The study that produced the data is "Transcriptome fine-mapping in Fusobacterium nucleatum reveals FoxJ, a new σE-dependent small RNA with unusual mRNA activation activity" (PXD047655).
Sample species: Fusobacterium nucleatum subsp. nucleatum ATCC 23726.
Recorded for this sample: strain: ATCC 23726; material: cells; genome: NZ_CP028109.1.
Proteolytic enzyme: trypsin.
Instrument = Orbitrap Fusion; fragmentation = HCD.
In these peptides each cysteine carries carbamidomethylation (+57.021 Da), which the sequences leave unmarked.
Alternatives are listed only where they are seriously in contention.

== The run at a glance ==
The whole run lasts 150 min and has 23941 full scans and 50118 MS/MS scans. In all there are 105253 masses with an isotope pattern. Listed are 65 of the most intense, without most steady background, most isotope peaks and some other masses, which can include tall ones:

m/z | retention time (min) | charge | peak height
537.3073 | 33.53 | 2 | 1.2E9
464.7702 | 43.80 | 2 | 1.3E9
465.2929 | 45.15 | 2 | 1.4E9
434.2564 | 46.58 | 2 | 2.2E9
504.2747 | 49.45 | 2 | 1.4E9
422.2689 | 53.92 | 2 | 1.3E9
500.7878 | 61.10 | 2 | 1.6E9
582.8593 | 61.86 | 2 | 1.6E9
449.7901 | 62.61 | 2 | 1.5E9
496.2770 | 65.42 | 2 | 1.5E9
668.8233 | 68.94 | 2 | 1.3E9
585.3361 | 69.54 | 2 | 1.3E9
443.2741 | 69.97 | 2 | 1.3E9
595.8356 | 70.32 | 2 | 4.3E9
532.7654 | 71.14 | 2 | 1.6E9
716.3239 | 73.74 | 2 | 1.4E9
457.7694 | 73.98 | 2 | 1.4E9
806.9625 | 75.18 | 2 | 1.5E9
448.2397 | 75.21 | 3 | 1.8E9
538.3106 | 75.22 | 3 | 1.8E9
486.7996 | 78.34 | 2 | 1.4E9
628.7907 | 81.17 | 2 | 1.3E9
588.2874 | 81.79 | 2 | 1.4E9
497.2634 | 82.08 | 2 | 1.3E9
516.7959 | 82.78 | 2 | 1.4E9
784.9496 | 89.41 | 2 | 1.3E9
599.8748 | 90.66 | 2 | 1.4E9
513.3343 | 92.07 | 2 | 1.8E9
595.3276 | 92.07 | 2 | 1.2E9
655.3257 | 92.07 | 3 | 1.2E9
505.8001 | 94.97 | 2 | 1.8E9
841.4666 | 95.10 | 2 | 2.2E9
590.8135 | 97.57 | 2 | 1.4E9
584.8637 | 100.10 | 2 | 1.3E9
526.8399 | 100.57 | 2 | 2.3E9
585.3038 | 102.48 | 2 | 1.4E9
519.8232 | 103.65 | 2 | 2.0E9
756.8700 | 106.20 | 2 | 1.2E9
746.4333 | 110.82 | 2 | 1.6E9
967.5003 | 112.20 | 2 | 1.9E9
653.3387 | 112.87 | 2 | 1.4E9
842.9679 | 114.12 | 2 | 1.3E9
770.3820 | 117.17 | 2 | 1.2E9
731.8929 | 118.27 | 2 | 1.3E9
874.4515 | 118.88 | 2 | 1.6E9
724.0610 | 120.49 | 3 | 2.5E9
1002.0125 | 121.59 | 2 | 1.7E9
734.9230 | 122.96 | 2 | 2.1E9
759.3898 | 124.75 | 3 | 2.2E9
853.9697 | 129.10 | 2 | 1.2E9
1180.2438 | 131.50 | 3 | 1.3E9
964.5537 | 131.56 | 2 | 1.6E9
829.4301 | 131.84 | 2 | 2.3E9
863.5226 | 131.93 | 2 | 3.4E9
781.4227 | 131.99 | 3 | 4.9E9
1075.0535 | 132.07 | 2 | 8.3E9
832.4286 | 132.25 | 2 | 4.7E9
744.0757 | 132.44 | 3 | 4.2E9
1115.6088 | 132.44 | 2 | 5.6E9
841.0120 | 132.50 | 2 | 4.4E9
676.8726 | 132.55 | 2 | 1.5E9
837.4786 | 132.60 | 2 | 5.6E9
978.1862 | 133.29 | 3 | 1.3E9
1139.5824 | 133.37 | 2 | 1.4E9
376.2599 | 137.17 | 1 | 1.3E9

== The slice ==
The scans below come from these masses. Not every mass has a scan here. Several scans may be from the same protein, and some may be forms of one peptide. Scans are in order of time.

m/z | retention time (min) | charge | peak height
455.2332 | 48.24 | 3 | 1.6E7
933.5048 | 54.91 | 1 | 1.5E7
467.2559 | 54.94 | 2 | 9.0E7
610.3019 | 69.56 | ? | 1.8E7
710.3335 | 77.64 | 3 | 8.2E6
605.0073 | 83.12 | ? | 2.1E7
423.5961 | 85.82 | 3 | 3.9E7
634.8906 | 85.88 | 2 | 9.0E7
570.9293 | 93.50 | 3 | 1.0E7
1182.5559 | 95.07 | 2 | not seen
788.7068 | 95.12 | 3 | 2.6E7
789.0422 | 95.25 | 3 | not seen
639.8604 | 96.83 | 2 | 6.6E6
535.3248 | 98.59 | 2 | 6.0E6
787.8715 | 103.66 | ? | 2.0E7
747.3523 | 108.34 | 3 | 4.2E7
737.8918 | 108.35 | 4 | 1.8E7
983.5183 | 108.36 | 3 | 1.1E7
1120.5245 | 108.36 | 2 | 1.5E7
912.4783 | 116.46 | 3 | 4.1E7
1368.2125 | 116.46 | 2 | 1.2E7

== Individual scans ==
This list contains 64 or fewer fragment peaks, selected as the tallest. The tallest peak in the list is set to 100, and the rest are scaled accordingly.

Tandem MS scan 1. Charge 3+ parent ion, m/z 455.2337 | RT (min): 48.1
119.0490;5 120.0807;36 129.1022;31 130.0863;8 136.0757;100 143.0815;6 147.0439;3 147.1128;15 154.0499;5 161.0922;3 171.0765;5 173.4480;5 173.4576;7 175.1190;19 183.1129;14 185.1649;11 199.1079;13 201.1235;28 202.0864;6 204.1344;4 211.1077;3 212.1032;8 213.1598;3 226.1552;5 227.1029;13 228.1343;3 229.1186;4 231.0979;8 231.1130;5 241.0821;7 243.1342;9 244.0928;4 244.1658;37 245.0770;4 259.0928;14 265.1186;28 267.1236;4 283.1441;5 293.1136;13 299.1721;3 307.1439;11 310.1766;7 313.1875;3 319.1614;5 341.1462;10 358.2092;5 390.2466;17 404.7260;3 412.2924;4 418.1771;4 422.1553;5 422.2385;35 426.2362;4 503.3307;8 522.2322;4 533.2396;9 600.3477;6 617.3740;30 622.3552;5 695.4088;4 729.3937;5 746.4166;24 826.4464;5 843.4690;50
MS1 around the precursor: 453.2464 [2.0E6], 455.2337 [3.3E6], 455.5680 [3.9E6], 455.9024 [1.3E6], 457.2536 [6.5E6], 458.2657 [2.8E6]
Labelled peaks: 175.12 [y1] | 390.25 [y3] | 503.33 [y4] | 617.37 [y5] | 746.42 [y6] | 843.47 [y7] | 422.24 [y7²⁺] | 293.11 [b2] | 422.16 [b3] | 600.35 [y5-NH3] | 729.39 [y6-NH3] | 826.45 [y7-NH3] | 265.12 [a2] | 183.11 [IS-H2O internal] | 199.11 [PE-CO internal] | 201.12 [IS internal] | 211.11 [EV-H2O internal] | 227.10 [PE internal] | 228.13 [NI internal] | 229.12 [EV internal] | 231.10 [EE-CO internal] | 241.08 [EE-H2O internal] | 244.09 [EN internal] | 259.09 [EE internal] | 341.15 [PEN internal] | 136.08 [imm. Y]
Rank 1: YEEVPENISKR (confidence 0.99)
From: Elongation factor G (fusA, D5REM4)

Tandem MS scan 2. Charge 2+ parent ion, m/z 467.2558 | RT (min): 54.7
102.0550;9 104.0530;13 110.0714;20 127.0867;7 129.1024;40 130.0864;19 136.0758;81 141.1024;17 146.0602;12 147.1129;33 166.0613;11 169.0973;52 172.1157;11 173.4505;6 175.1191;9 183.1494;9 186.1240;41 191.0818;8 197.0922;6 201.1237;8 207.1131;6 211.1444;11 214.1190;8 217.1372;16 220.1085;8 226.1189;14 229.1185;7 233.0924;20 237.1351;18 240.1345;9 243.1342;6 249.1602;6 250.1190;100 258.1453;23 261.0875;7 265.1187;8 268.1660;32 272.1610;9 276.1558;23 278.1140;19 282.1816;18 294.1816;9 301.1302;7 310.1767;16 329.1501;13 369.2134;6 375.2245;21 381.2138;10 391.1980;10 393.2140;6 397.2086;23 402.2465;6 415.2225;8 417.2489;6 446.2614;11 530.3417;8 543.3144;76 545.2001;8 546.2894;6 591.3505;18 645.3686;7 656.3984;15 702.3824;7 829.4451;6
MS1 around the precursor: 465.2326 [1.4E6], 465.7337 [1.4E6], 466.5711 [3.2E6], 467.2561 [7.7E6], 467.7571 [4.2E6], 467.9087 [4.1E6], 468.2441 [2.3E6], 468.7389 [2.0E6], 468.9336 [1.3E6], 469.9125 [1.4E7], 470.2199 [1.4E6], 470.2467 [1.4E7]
Labelled peaks: 147.11 [y1] | 276.16 [y2] | 375.22 [y3] | 446.26 [y4] | 543.31 [y5] | 272.16 [y5²⁺] | 656.40 [y6] | 278.11 [b2] | 391.20 [b3] | 129.10 [y1-H2O] | 130.09 [y1-NH3] | 258.15 [y2-H2O] | 261.09 [b2-NH3] | 250.12 [a2] | 141.10 [PA-CO internal] | 169.10 [PA internal] | 183.15 [IP-CO internal] | 201.12 [VE-CO internal] | 211.14 [IP internal] | 229.12 [VE internal] | 268.17 [PAV internal] | 282.18 [IPA internal] | 397.21 [PAVE internal] | 102.06 [imm. E] | 136.08 [imm. Y]
Rank 1: NYIPAVEK (confidence 0.99)
From: Elongation factor G (fusA, D5REM4)

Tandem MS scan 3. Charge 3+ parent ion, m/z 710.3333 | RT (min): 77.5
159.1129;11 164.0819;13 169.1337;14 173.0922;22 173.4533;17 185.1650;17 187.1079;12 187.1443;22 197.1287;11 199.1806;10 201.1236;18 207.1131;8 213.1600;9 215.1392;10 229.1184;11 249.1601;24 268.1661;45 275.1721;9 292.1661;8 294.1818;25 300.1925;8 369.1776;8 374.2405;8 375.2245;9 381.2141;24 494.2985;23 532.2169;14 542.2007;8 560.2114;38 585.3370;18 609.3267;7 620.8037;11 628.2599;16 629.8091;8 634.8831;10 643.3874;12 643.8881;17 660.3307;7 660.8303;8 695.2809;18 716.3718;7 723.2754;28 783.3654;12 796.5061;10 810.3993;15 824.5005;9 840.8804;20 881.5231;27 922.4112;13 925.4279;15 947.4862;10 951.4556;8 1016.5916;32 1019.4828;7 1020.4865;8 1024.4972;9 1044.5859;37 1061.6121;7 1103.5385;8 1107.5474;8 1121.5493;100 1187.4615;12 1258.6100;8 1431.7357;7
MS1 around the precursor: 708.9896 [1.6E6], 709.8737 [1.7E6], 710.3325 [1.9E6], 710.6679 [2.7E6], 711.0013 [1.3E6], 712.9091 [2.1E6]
Labelled peaks: 294.18 [y2] | 381.21 [y3] | 494.30 [y4] | 609.33 [y5] | 810.40 [y7] | 925.43 [y8] | 1024.50 [y9] | 1121.55 [y10] | 1258.61 [y11] | 629.81 [y11²⁺] | 783.37 [y14²⁺] | 840.88 [y15²⁺] | 922.41 [y16²⁺] | 173.09 [b2] | 1103.54 [y10-H2O] | 620.80 [y11-H2O²⁺] | 268.17 [b3-H2O] | 628.26 [PVDSND internal]
Rank 1: ATLYDGSYHPVDSNDLSFK (confidence 0.99)
From: Elongation factor G (fusA, D5REM4)

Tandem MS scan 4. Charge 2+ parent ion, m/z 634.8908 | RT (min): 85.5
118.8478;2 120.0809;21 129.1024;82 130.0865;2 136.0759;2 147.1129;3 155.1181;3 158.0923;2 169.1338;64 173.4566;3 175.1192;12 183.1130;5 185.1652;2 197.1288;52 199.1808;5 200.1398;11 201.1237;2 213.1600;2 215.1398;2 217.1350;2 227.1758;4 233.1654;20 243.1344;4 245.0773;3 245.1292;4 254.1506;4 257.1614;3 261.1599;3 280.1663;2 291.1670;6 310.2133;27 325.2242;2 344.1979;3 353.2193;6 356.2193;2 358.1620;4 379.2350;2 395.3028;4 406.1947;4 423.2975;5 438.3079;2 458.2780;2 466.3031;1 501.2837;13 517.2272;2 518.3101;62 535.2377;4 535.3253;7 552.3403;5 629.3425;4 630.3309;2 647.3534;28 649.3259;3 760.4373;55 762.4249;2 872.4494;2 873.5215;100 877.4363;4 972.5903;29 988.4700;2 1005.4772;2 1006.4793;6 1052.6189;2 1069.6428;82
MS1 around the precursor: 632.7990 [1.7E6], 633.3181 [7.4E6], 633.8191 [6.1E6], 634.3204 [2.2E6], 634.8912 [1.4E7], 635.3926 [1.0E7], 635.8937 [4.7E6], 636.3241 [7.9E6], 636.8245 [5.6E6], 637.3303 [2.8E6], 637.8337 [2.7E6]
Labelled peaks: 175.12 [y1] | 518.31 [y4] | 647.35 [y5] | 760.44 [y6] | 873.52 [y7] | 972.59 [y8] | 1069.64 [y9] | 535.33 [y9²⁺] | 200.14 [b2] | 158.09 [y1-NH3] | 257.16 [y2-NH3] | 501.28 [y4-NH3] | 629.34 [y5-H2O] | 630.33 [y5-NH3] | 1052.62 [y9-NH3] | 183.11 [b2-NH3] | 280.17 [b3-NH3] | 379.24 [b4-NH3] | 169.13 [PV-CO internal] | 185.17 [VL-CO internal] | 197.13 [PV internal] | 199.18 [LL-CO internal] | 213.16 [VL internal] | 215.14 [LE-CO internal] | 217.14 [PF-CO internal] | 227.18 [LL internal] | 243.13 [LE internal] | 245.13 [PF internal] | 310.21 [PVL internal] | 325.22 [KPV internal] | 344.20 [PFV internal] | 356.22 [LLE internal] | 423.30 [PVLL internal] | 438.31 [KPVL internal] | 552.34 [PVLLE internal] | 120.08 [imm. F]
Rank 1: AKPVLLEPFVR (confidence 0.99)
From: Elongation factor G (fusA, D5REM4)
Likely interfering peptide: FIEDILEDGSK, 2+, precursor 633.32. Ions: 147.11 [y1] | 261.16 [b2] | 291.17 [y3] | 406.19 [y4] | 535.24 [y5] | 1005.48 [y9]

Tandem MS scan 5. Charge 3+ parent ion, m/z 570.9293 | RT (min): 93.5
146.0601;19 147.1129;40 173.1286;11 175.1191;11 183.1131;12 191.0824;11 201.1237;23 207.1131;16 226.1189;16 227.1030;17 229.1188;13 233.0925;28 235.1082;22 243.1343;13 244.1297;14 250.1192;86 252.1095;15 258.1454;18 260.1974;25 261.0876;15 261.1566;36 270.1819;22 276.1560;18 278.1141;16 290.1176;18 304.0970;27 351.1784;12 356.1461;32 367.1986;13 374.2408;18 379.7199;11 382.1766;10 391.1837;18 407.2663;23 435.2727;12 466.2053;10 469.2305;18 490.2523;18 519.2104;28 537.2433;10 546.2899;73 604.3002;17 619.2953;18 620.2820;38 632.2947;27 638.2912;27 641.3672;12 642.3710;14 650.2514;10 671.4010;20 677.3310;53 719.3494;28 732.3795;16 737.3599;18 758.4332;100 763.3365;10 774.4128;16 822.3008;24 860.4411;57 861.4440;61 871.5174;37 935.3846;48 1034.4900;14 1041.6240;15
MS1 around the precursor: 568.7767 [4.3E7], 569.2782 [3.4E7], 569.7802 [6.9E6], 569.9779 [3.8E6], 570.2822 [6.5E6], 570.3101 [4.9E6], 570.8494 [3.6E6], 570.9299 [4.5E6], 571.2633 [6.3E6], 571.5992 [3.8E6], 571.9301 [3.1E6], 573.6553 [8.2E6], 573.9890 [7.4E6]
Labelled peaks: 147.11 [y1] | 261.16 [y2] | 374.24 [y3] | 546.29 [y5] | 677.33 [y6] | 469.23 [b4] | 632.29 [b5] | 763.34 [b6] | 935.38 [b8] | 244.13 [y2-NH3] | 604.30 [a5] | 304.10 [MGD internal] | 356.15 [PEE internal] | 519.21 [PEEY internal] | 650.25 [PEEYM internal]
Rank 1: IPEEYMGDVMGDLNK (confidence 0.99)
From: Elongation factor G (fusA, D5REM4)
Likely interfering peptide: GGHVDATVLGALEVDEK, 3+, precursor 570.63. Ions: 252.11 [b3] | 276.16 [y2] | 351.18 [b4] | 391.18 [y3] | 466.21 [b5] | 490.25 [y4] | 537.24 [b6] | 619.30 [y5] | 638.29 [b7] | 732.38 [y6] | 737.36 [b8] | 860.44 [y8]

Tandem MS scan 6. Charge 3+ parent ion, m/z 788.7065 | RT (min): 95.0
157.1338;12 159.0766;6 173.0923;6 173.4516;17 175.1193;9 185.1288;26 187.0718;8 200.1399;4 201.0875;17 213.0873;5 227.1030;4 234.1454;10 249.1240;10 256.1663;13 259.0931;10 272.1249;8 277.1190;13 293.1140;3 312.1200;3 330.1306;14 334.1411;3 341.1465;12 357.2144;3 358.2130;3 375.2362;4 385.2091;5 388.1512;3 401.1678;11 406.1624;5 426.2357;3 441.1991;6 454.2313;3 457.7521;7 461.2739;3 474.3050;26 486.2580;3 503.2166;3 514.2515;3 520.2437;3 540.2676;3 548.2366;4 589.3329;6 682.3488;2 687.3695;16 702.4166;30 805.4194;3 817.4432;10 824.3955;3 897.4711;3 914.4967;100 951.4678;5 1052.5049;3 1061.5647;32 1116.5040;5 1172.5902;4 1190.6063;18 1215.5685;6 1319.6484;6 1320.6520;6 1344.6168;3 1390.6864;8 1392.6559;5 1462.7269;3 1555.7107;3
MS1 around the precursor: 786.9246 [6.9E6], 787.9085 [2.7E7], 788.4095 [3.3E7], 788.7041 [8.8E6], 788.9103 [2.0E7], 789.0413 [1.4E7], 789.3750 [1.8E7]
Labelled peaks: 234.15 [y2] | 461.27 [y4] | 687.37 [y6] | 682.35 [y11²⁺] | 805.42 [y13²⁺] | 951.47 [y15²⁺] | 187.07 [b2] | 334.14 [b3] | 385.21 [y7-NH3²⁺] | 897.47 [y8-H2O] | 514.25 [y9-NH3²⁺] | 159.08 [a2]
Rank 1: GEFEYEFVRYEEVPENISK (confidence 0.90)
From: Elongation factor G (fusA, D5REM4)
Likely interfering peptide: IAAEEFPDLDVTVR, 2+, precursor 787.91. Ions: 175.12 [y1] | 185.13 [b2] | 256.17 [b3] | 375.24 [y3] | 474.31 [y4] | 589.33 [y5] | 702.42 [y6] | 817.44 [y7] | 914.50 [y8] | 1061.56 [y9] | 1190.61 [y10] | 1319.65 [y11] | 1390.69 [y12]

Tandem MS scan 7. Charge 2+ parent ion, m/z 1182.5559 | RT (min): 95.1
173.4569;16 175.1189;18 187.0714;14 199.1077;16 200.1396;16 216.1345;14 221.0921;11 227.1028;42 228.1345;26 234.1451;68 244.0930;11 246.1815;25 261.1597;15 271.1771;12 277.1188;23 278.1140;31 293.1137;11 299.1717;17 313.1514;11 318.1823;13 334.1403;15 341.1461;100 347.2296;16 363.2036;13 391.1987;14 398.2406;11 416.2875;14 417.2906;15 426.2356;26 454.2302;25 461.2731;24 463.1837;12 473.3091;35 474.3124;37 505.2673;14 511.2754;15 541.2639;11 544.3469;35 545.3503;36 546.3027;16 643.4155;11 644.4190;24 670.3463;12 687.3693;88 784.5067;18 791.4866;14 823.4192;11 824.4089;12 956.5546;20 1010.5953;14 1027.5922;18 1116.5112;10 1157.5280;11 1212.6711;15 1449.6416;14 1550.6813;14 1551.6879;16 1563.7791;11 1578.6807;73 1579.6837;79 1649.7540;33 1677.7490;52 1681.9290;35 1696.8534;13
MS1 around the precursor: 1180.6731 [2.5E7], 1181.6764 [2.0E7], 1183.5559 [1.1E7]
Same neutral mass as scan 6, at another charge and at about the same time. The peaks in common include that scan's b2, b3, y2, y4 and y6.
Labelled peaks: 234.15 [y2] | 347.23 [y3] | 461.27 [y4] | 687.37 [y6] | 187.07 [b2] | 334.14 [b3] | 463.18 [b4] | 1157.53 [b9] | 1449.64 [b11] | 1578.68 [b12] | 1677.75 [b13] | 216.13 [y2-H2O] | 670.35 [y6-NH3] | 1550.68 [a12] | 1649.75 [a13] | 341.15 [PEN internal] | 454.23 [PENI internal] | 541.26 [PENIS internal] | 1551.69 [a12 M+1] | 1579.68 [b12 M+1]
Rank 1: GEFEYEFVRYEEVPENISK (confidence 0.99)
From: Elongation factor G (fusA, D5REM4)

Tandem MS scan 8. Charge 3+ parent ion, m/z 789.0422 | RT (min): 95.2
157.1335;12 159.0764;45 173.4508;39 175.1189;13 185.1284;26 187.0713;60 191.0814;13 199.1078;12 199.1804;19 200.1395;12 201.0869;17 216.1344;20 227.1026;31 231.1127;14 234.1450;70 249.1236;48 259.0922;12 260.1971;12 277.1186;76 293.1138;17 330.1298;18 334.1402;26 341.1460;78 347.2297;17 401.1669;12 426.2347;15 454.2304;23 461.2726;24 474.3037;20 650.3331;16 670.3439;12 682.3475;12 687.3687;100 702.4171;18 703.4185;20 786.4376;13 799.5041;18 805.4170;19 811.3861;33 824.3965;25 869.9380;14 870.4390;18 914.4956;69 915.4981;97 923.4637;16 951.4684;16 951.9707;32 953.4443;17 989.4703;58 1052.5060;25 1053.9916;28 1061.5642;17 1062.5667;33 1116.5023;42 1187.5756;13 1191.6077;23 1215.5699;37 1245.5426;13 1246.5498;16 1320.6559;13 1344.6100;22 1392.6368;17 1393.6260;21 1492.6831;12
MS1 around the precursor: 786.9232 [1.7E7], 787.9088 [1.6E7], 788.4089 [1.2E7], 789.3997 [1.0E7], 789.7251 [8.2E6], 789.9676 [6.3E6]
Labelled peaks: 234.15 [y2] | 347.23 [y3] | 461.27 [y4] | 687.37 [y6] | 786.44 [y7] | 682.35 [y11²⁺] | 805.42 [y13²⁺] | 869.94 [y14²⁺] | 951.47 [y15²⁺] | 187.07 [b2] | 334.14 [b3] | 216.13 [y2-H2O] | 670.34 [y6-NH3] | 159.08 [a2] | 341.15 [PEN internal] | 454.23 [PENI internal] | 870.44 [y14²⁺ M+1] | 951.97 [y15²⁺ M+1]
Rank 1: GEFEYEFVRYEEVPENISK selected as M+1 (confidence 0.99)
From: Elongation factor G (fusA, D5REM4)

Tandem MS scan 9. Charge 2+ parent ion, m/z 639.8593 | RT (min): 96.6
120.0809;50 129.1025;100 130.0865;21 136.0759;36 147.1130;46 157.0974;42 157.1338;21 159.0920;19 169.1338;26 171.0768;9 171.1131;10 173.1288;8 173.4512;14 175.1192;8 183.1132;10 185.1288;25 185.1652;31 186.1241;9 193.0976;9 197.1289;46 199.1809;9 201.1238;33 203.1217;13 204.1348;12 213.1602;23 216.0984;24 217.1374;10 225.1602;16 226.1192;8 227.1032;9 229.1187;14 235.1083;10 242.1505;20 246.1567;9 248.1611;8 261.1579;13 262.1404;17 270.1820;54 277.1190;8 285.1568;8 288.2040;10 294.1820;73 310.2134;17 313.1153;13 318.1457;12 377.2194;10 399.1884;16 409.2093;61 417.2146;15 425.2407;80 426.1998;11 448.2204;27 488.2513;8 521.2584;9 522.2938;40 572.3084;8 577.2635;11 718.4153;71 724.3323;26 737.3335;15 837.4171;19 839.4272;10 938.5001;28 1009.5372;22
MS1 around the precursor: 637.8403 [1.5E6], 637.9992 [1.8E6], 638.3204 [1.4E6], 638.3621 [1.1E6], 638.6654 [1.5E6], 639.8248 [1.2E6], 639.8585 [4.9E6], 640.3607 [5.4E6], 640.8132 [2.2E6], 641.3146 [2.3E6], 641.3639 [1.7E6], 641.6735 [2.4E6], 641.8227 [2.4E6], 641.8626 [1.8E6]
Labelled peaks: 147.11 [y1] | 294.18 [y2] | 409.21 [y3] | 522.29 [y4] | 718.42 [y6] | 938.50 [y8] | 1009.54 [y9] | 157.10 [b2] | 270.18 [b3] | 130.09 [y1-NH3] | 129.10 [a2] | 157.13 [LA-CO internal] | 169.13 [PV-CO internal] | 185.13 [LA internal] | 185.17 [VL-CO internal] | 197.13 [PV internal] | 201.12 [IN(deam)-CO internal] | 213.16 [VL internal] | 229.12 [IN(deam) internal] | 242.15 [LAG internal] | 310.21 [PVI internal] | 318.15 [GYP internal] | 417.21 [GYPV internal] | 425.24 [PVIN(deam) internal] | 572.31 [PVIN(deam)F internal] | 120.08 [imm. F] | 136.08 [imm. Y]
Rank 1: GVLAGYPVIN(deam)FK (confidence 0.99)
From: Elongation factor G (fusA, D5REM4)

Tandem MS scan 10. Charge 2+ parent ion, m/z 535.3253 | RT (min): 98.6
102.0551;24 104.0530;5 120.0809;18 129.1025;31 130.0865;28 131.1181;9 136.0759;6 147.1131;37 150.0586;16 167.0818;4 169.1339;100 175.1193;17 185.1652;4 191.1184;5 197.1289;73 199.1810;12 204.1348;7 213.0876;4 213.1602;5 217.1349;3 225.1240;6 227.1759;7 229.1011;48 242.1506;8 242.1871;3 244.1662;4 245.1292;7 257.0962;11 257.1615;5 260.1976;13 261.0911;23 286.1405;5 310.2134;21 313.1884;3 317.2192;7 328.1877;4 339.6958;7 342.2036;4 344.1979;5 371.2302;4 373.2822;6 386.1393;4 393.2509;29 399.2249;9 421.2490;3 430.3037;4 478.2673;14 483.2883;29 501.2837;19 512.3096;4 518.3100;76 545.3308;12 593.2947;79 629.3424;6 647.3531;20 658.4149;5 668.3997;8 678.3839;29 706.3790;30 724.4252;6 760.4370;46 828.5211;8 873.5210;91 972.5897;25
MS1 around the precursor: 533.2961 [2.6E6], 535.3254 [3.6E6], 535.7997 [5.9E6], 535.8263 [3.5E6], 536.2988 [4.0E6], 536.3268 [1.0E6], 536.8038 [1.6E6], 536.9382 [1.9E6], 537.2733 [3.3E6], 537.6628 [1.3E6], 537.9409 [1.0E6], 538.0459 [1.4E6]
Against scan 4, this peptide measures about 199.13 Da lighter. Recurring here: that scan's y1, y4, y5, y6, y7 and y8.
Labelled peaks: 175.12 [y1] | 518.31 [y4] | 647.35 [y5] | 760.44 [y6] | 873.52 [y7] | 972.59 [y8] | 197.13 [b2] | 310.21 [b3] | 257.16 [y2-NH3] | 501.28 [y4-NH3] | 629.34 [y5-H2O] | 169.13 [a2] | 185.17 [VL-CO internal] | 199.18 [LL-CO internal] | 213.16 [VL internal] | 217.13 [PF-CO internal] | 227.18 [LL internal] | 245.13 [PF internal] | 344.20 [PFV internal] | 102.06 [imm. E] | 120.08 [imm. F]
Rank 1: PVLLEPFVR (confidence 0.99)
From: Elongation factor G (fusA, D5REM4)

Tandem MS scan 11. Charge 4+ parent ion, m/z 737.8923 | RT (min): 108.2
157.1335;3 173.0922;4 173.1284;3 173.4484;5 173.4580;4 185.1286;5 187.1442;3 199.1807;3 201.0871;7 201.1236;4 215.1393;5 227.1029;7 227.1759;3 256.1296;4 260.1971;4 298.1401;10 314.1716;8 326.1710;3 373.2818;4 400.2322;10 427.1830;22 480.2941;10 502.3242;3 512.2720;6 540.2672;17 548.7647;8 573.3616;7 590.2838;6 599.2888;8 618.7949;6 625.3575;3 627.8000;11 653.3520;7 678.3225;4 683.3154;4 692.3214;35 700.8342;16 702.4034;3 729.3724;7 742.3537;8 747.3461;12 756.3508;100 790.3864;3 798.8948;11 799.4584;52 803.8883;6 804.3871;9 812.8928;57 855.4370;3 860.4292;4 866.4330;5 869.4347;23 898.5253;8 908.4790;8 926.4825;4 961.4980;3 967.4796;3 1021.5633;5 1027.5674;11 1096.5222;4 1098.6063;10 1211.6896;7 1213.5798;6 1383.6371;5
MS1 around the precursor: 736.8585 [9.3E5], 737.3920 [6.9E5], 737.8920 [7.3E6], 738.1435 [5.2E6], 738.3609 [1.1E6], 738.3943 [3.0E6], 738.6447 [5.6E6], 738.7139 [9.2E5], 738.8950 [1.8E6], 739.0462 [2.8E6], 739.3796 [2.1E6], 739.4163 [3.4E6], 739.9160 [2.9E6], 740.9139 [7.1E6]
Labelled peaks: 260.20 [y2] | 373.28 [y3] | 187.14 [y3²⁺] | 502.32 [y4] | 573.36 [y5] | 702.40 [y6] | 799.46 [y7] | 400.23 [y7²⁺] | 898.53 [y8] | 1027.57 [y9] | 1098.61 [y10] | 1211.69 [y11] | 729.37 [b7] | 866.43 [b8] | 967.48 [b9] | 1096.52 [b10] | 548.76 [b10²⁺] | 599.29 [b11²⁺] | 627.80 [b12²⁺] | 1383.64 [b13] | 692.32 [b13²⁺] | 756.35 [b14²⁺] | 812.89 [b15²⁺] | 869.43 [b16²⁺] | 961.50 [b18²⁺] | 590.28 [b11-H2O²⁺] | 618.79 [b12-H2O²⁺] | 683.32 [b13-H2O²⁺] | 747.35 [b14-H2O²⁺] | 803.89 [b15-H2O²⁺] | 804.39 [b15-NH3²⁺] | 860.43 [b16-H2O²⁺] | 157.13 [LA-CO internal] | 173.09 [AE-CO internal] | 185.13 [LA internal] | 199.18 [LL-CO internal] | 201.09 [AE internal] | 227.10 [PE internal] | 227.18 [LL internal] | 298.14 [PEA internal] | 314.17 [LAE internal] | 326.17 [EVP internal] | 427.18 [PEAE internal] | 540.27 [PEAEI internal] | 653.35 [PEAEIL internal]
Rank 1: GRVLGMDHTETGEQLLLAEVPEAEILK (confidence 0.99)
From: Elongation factor G (fusA, D5REM4)

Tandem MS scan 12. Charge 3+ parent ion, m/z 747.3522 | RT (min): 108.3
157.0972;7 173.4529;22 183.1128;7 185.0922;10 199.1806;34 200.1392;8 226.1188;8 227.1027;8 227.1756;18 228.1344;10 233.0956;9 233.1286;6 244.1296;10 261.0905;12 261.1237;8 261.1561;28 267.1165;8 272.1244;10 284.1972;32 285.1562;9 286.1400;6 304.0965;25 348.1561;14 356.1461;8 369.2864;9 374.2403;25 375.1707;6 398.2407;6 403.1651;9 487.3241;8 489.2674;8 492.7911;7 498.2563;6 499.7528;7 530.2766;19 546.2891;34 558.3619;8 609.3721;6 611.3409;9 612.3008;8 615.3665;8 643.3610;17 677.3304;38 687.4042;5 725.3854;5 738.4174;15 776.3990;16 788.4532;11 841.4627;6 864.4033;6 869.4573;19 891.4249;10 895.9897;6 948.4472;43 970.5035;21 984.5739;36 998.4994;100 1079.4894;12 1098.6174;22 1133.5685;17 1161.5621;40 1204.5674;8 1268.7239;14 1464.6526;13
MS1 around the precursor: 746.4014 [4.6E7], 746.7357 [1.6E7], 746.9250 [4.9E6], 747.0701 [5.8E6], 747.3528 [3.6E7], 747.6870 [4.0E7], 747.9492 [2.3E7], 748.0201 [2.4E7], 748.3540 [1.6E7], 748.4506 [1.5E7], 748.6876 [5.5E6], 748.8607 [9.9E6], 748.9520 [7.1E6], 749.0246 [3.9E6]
Compared with scan 5, this peptide measures about 529.27 Da heavier. Shared peaks include that scan's y2, y3, y5 and y6. Shifted by that mass: scan 5's b4 to 998.50 (b8 here), b5 to 1161.56 (b9 here), b8 to 1464.65 (b12 here).
Labelled peaks: 261.16 [y2] | 374.24 [y3] | 489.27 [y4] | 546.29 [y5] | 677.33 [y6] | 776.40 [y7] | 891.42 [y8] | 948.45 [y9] | 1079.49 [y10] | 261.09 [b2] | 530.28 [b4] | 643.36 [b5] | 869.46 [b7] | 998.50 [b8] | 499.75 [b8²⁺] | 1161.56 [b9] | 1464.65 [b12] | 244.13 [y2-NH3] | 233.10 [a2] | 615.37 [a5] | 841.46 [a7] | 970.50 [a8] | 1133.57 [a9] | 200.14 [LN-CO internal] | 227.10 [PE internal] | 228.13 [LN internal] | 272.12 [GDV internal] | 286.14 [GDL internal] | 304.10 [MGD internal] | 356.15 [PEE internal] | 403.17 [MGDV internal]
Rank 1: MEIRIPEEYMGDVMGDLNK (confidence 0.99)
From: Elongation factor G (fusA, D5REM4)
Likely interfering peptide: IIGINPVTEALLNK, 2+, precursor 747.95. Ions: 227.18 [b2] | 284.20 [b3] | 487.32 [y4] | 558.36 [y5] | 687.40 [y6] | 788.45 [y7] | 984.57 [y9] | 1098.62 [y10] | 1268.72 [y12]

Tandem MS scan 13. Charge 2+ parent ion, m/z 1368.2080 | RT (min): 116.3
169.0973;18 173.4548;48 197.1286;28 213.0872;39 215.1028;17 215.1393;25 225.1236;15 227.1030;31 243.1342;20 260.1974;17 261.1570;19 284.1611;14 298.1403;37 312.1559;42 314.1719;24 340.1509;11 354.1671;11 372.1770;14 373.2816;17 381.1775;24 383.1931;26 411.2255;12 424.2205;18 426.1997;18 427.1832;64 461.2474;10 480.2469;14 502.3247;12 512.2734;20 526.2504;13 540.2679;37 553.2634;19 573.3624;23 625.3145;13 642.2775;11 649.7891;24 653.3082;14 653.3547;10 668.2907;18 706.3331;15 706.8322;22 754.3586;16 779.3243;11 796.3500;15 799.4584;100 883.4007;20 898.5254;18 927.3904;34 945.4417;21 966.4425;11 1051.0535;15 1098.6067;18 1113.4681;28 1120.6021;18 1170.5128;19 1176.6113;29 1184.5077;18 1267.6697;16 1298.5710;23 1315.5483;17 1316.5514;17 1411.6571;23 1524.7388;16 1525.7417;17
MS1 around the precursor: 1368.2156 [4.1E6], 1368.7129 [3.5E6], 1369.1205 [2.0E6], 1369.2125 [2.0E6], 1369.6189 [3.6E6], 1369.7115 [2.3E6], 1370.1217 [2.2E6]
Compared with scan 11, the neutral mass is about 213.14 Da lighter. Recurring here: that scan's y2, y3, y4, y5, y7, y8 and y10. Shifted by that mass, divided by the ion's charge: scan 11's b8 to 653.31 (b6 here), b9 to 754.36 (b7 here), b10 to 883.40 (b8 here), b13 to 1170.51 (b11 here), b14²⁺ to 649.79 (b12²⁺ here).
Labelled peaks: 260.20 [y2] | 373.28 [y3] | 502.32 [y4] | 573.36 [y5] | 799.46 [y7] | 898.53 [y8] | 1098.61 [y10] | 653.31 [b6] | 754.36 [b7] | 883.40 [b8] | 1170.51 [b11] | 1298.57 [b12] | 649.79 [b12²⁺] | 1411.66 [b13] | 706.33 [b13²⁺] | 1524.74 [b14] | 966.44 [b9-H2O] | 625.31 [a6] | 298.14 [PEA internal] | 314.17 [LAE internal] | 427.18 [PEAE internal] | 540.27 [PEAEI internal] | 653.35 [PEAEIL internal] | 706.83 [b13²⁺ M+1] | 1525.74 [b14 M+1]
Rank 1: VLGMDHTETGEQLLLAEVPEAEILK (confidence 0.99)
From: Elongation factor G (fusA, D5REM4)

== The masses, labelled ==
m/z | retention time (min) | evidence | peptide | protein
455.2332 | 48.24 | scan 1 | YEEVPENISKR | fusA
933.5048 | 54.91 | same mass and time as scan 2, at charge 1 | NYIPAVEK | fusA
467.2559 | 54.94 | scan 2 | NYIPAVEK | fusA
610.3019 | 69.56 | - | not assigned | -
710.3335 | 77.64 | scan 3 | ATLYDGSYHPVDSNDLSFK | fusA
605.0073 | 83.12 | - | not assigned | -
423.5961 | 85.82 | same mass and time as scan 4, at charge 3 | AKPVLLEPFVR | fusA
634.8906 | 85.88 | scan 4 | AKPVLLEPFVR | fusA
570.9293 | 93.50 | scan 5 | IPEEYMGDVMGDLNK | fusA
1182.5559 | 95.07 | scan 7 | GEFEYEFVRYEEVPENISK | fusA
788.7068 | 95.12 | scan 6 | GEFEYEFVRYEEVPENISK | fusA
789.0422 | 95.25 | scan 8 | GEFEYEFVRYEEVPENISK selected as M+1 | fusA
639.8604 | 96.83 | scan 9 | GVLAGYPVIN(deam)FK | fusA
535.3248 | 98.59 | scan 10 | PVLLEPFVR | fusA
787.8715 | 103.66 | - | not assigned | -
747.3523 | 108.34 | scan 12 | MEIRIPEEYMGDVMGDLNK | fusA
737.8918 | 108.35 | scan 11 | GRVLGMDHTETGEQLLLAEVPEAEILK | fusA
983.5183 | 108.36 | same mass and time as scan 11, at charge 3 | GRVLGMDHTETGEQLLLAEVPEAEILK | fusA
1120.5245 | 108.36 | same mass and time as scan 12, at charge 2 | MEIRIPEEYMGDVMGDLNK | fusA
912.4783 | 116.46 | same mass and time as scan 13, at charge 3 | VLGMDHTETGEQLLLAEVPEAEILK | fusA
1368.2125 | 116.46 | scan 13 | VLGMDHTETGEQLLLAEVPEAEILK | fusA

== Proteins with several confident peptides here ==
- Scans 1, 2, 3, 4, 5, 6, 7, 8, 9, 10, 11, 12 and 13: 11 peptides of Elongation factor G (fusA, D5REM4). These scans cover residues 531-538, 547-577, 591-620, 623-649 and 662-681 of its 690 residues.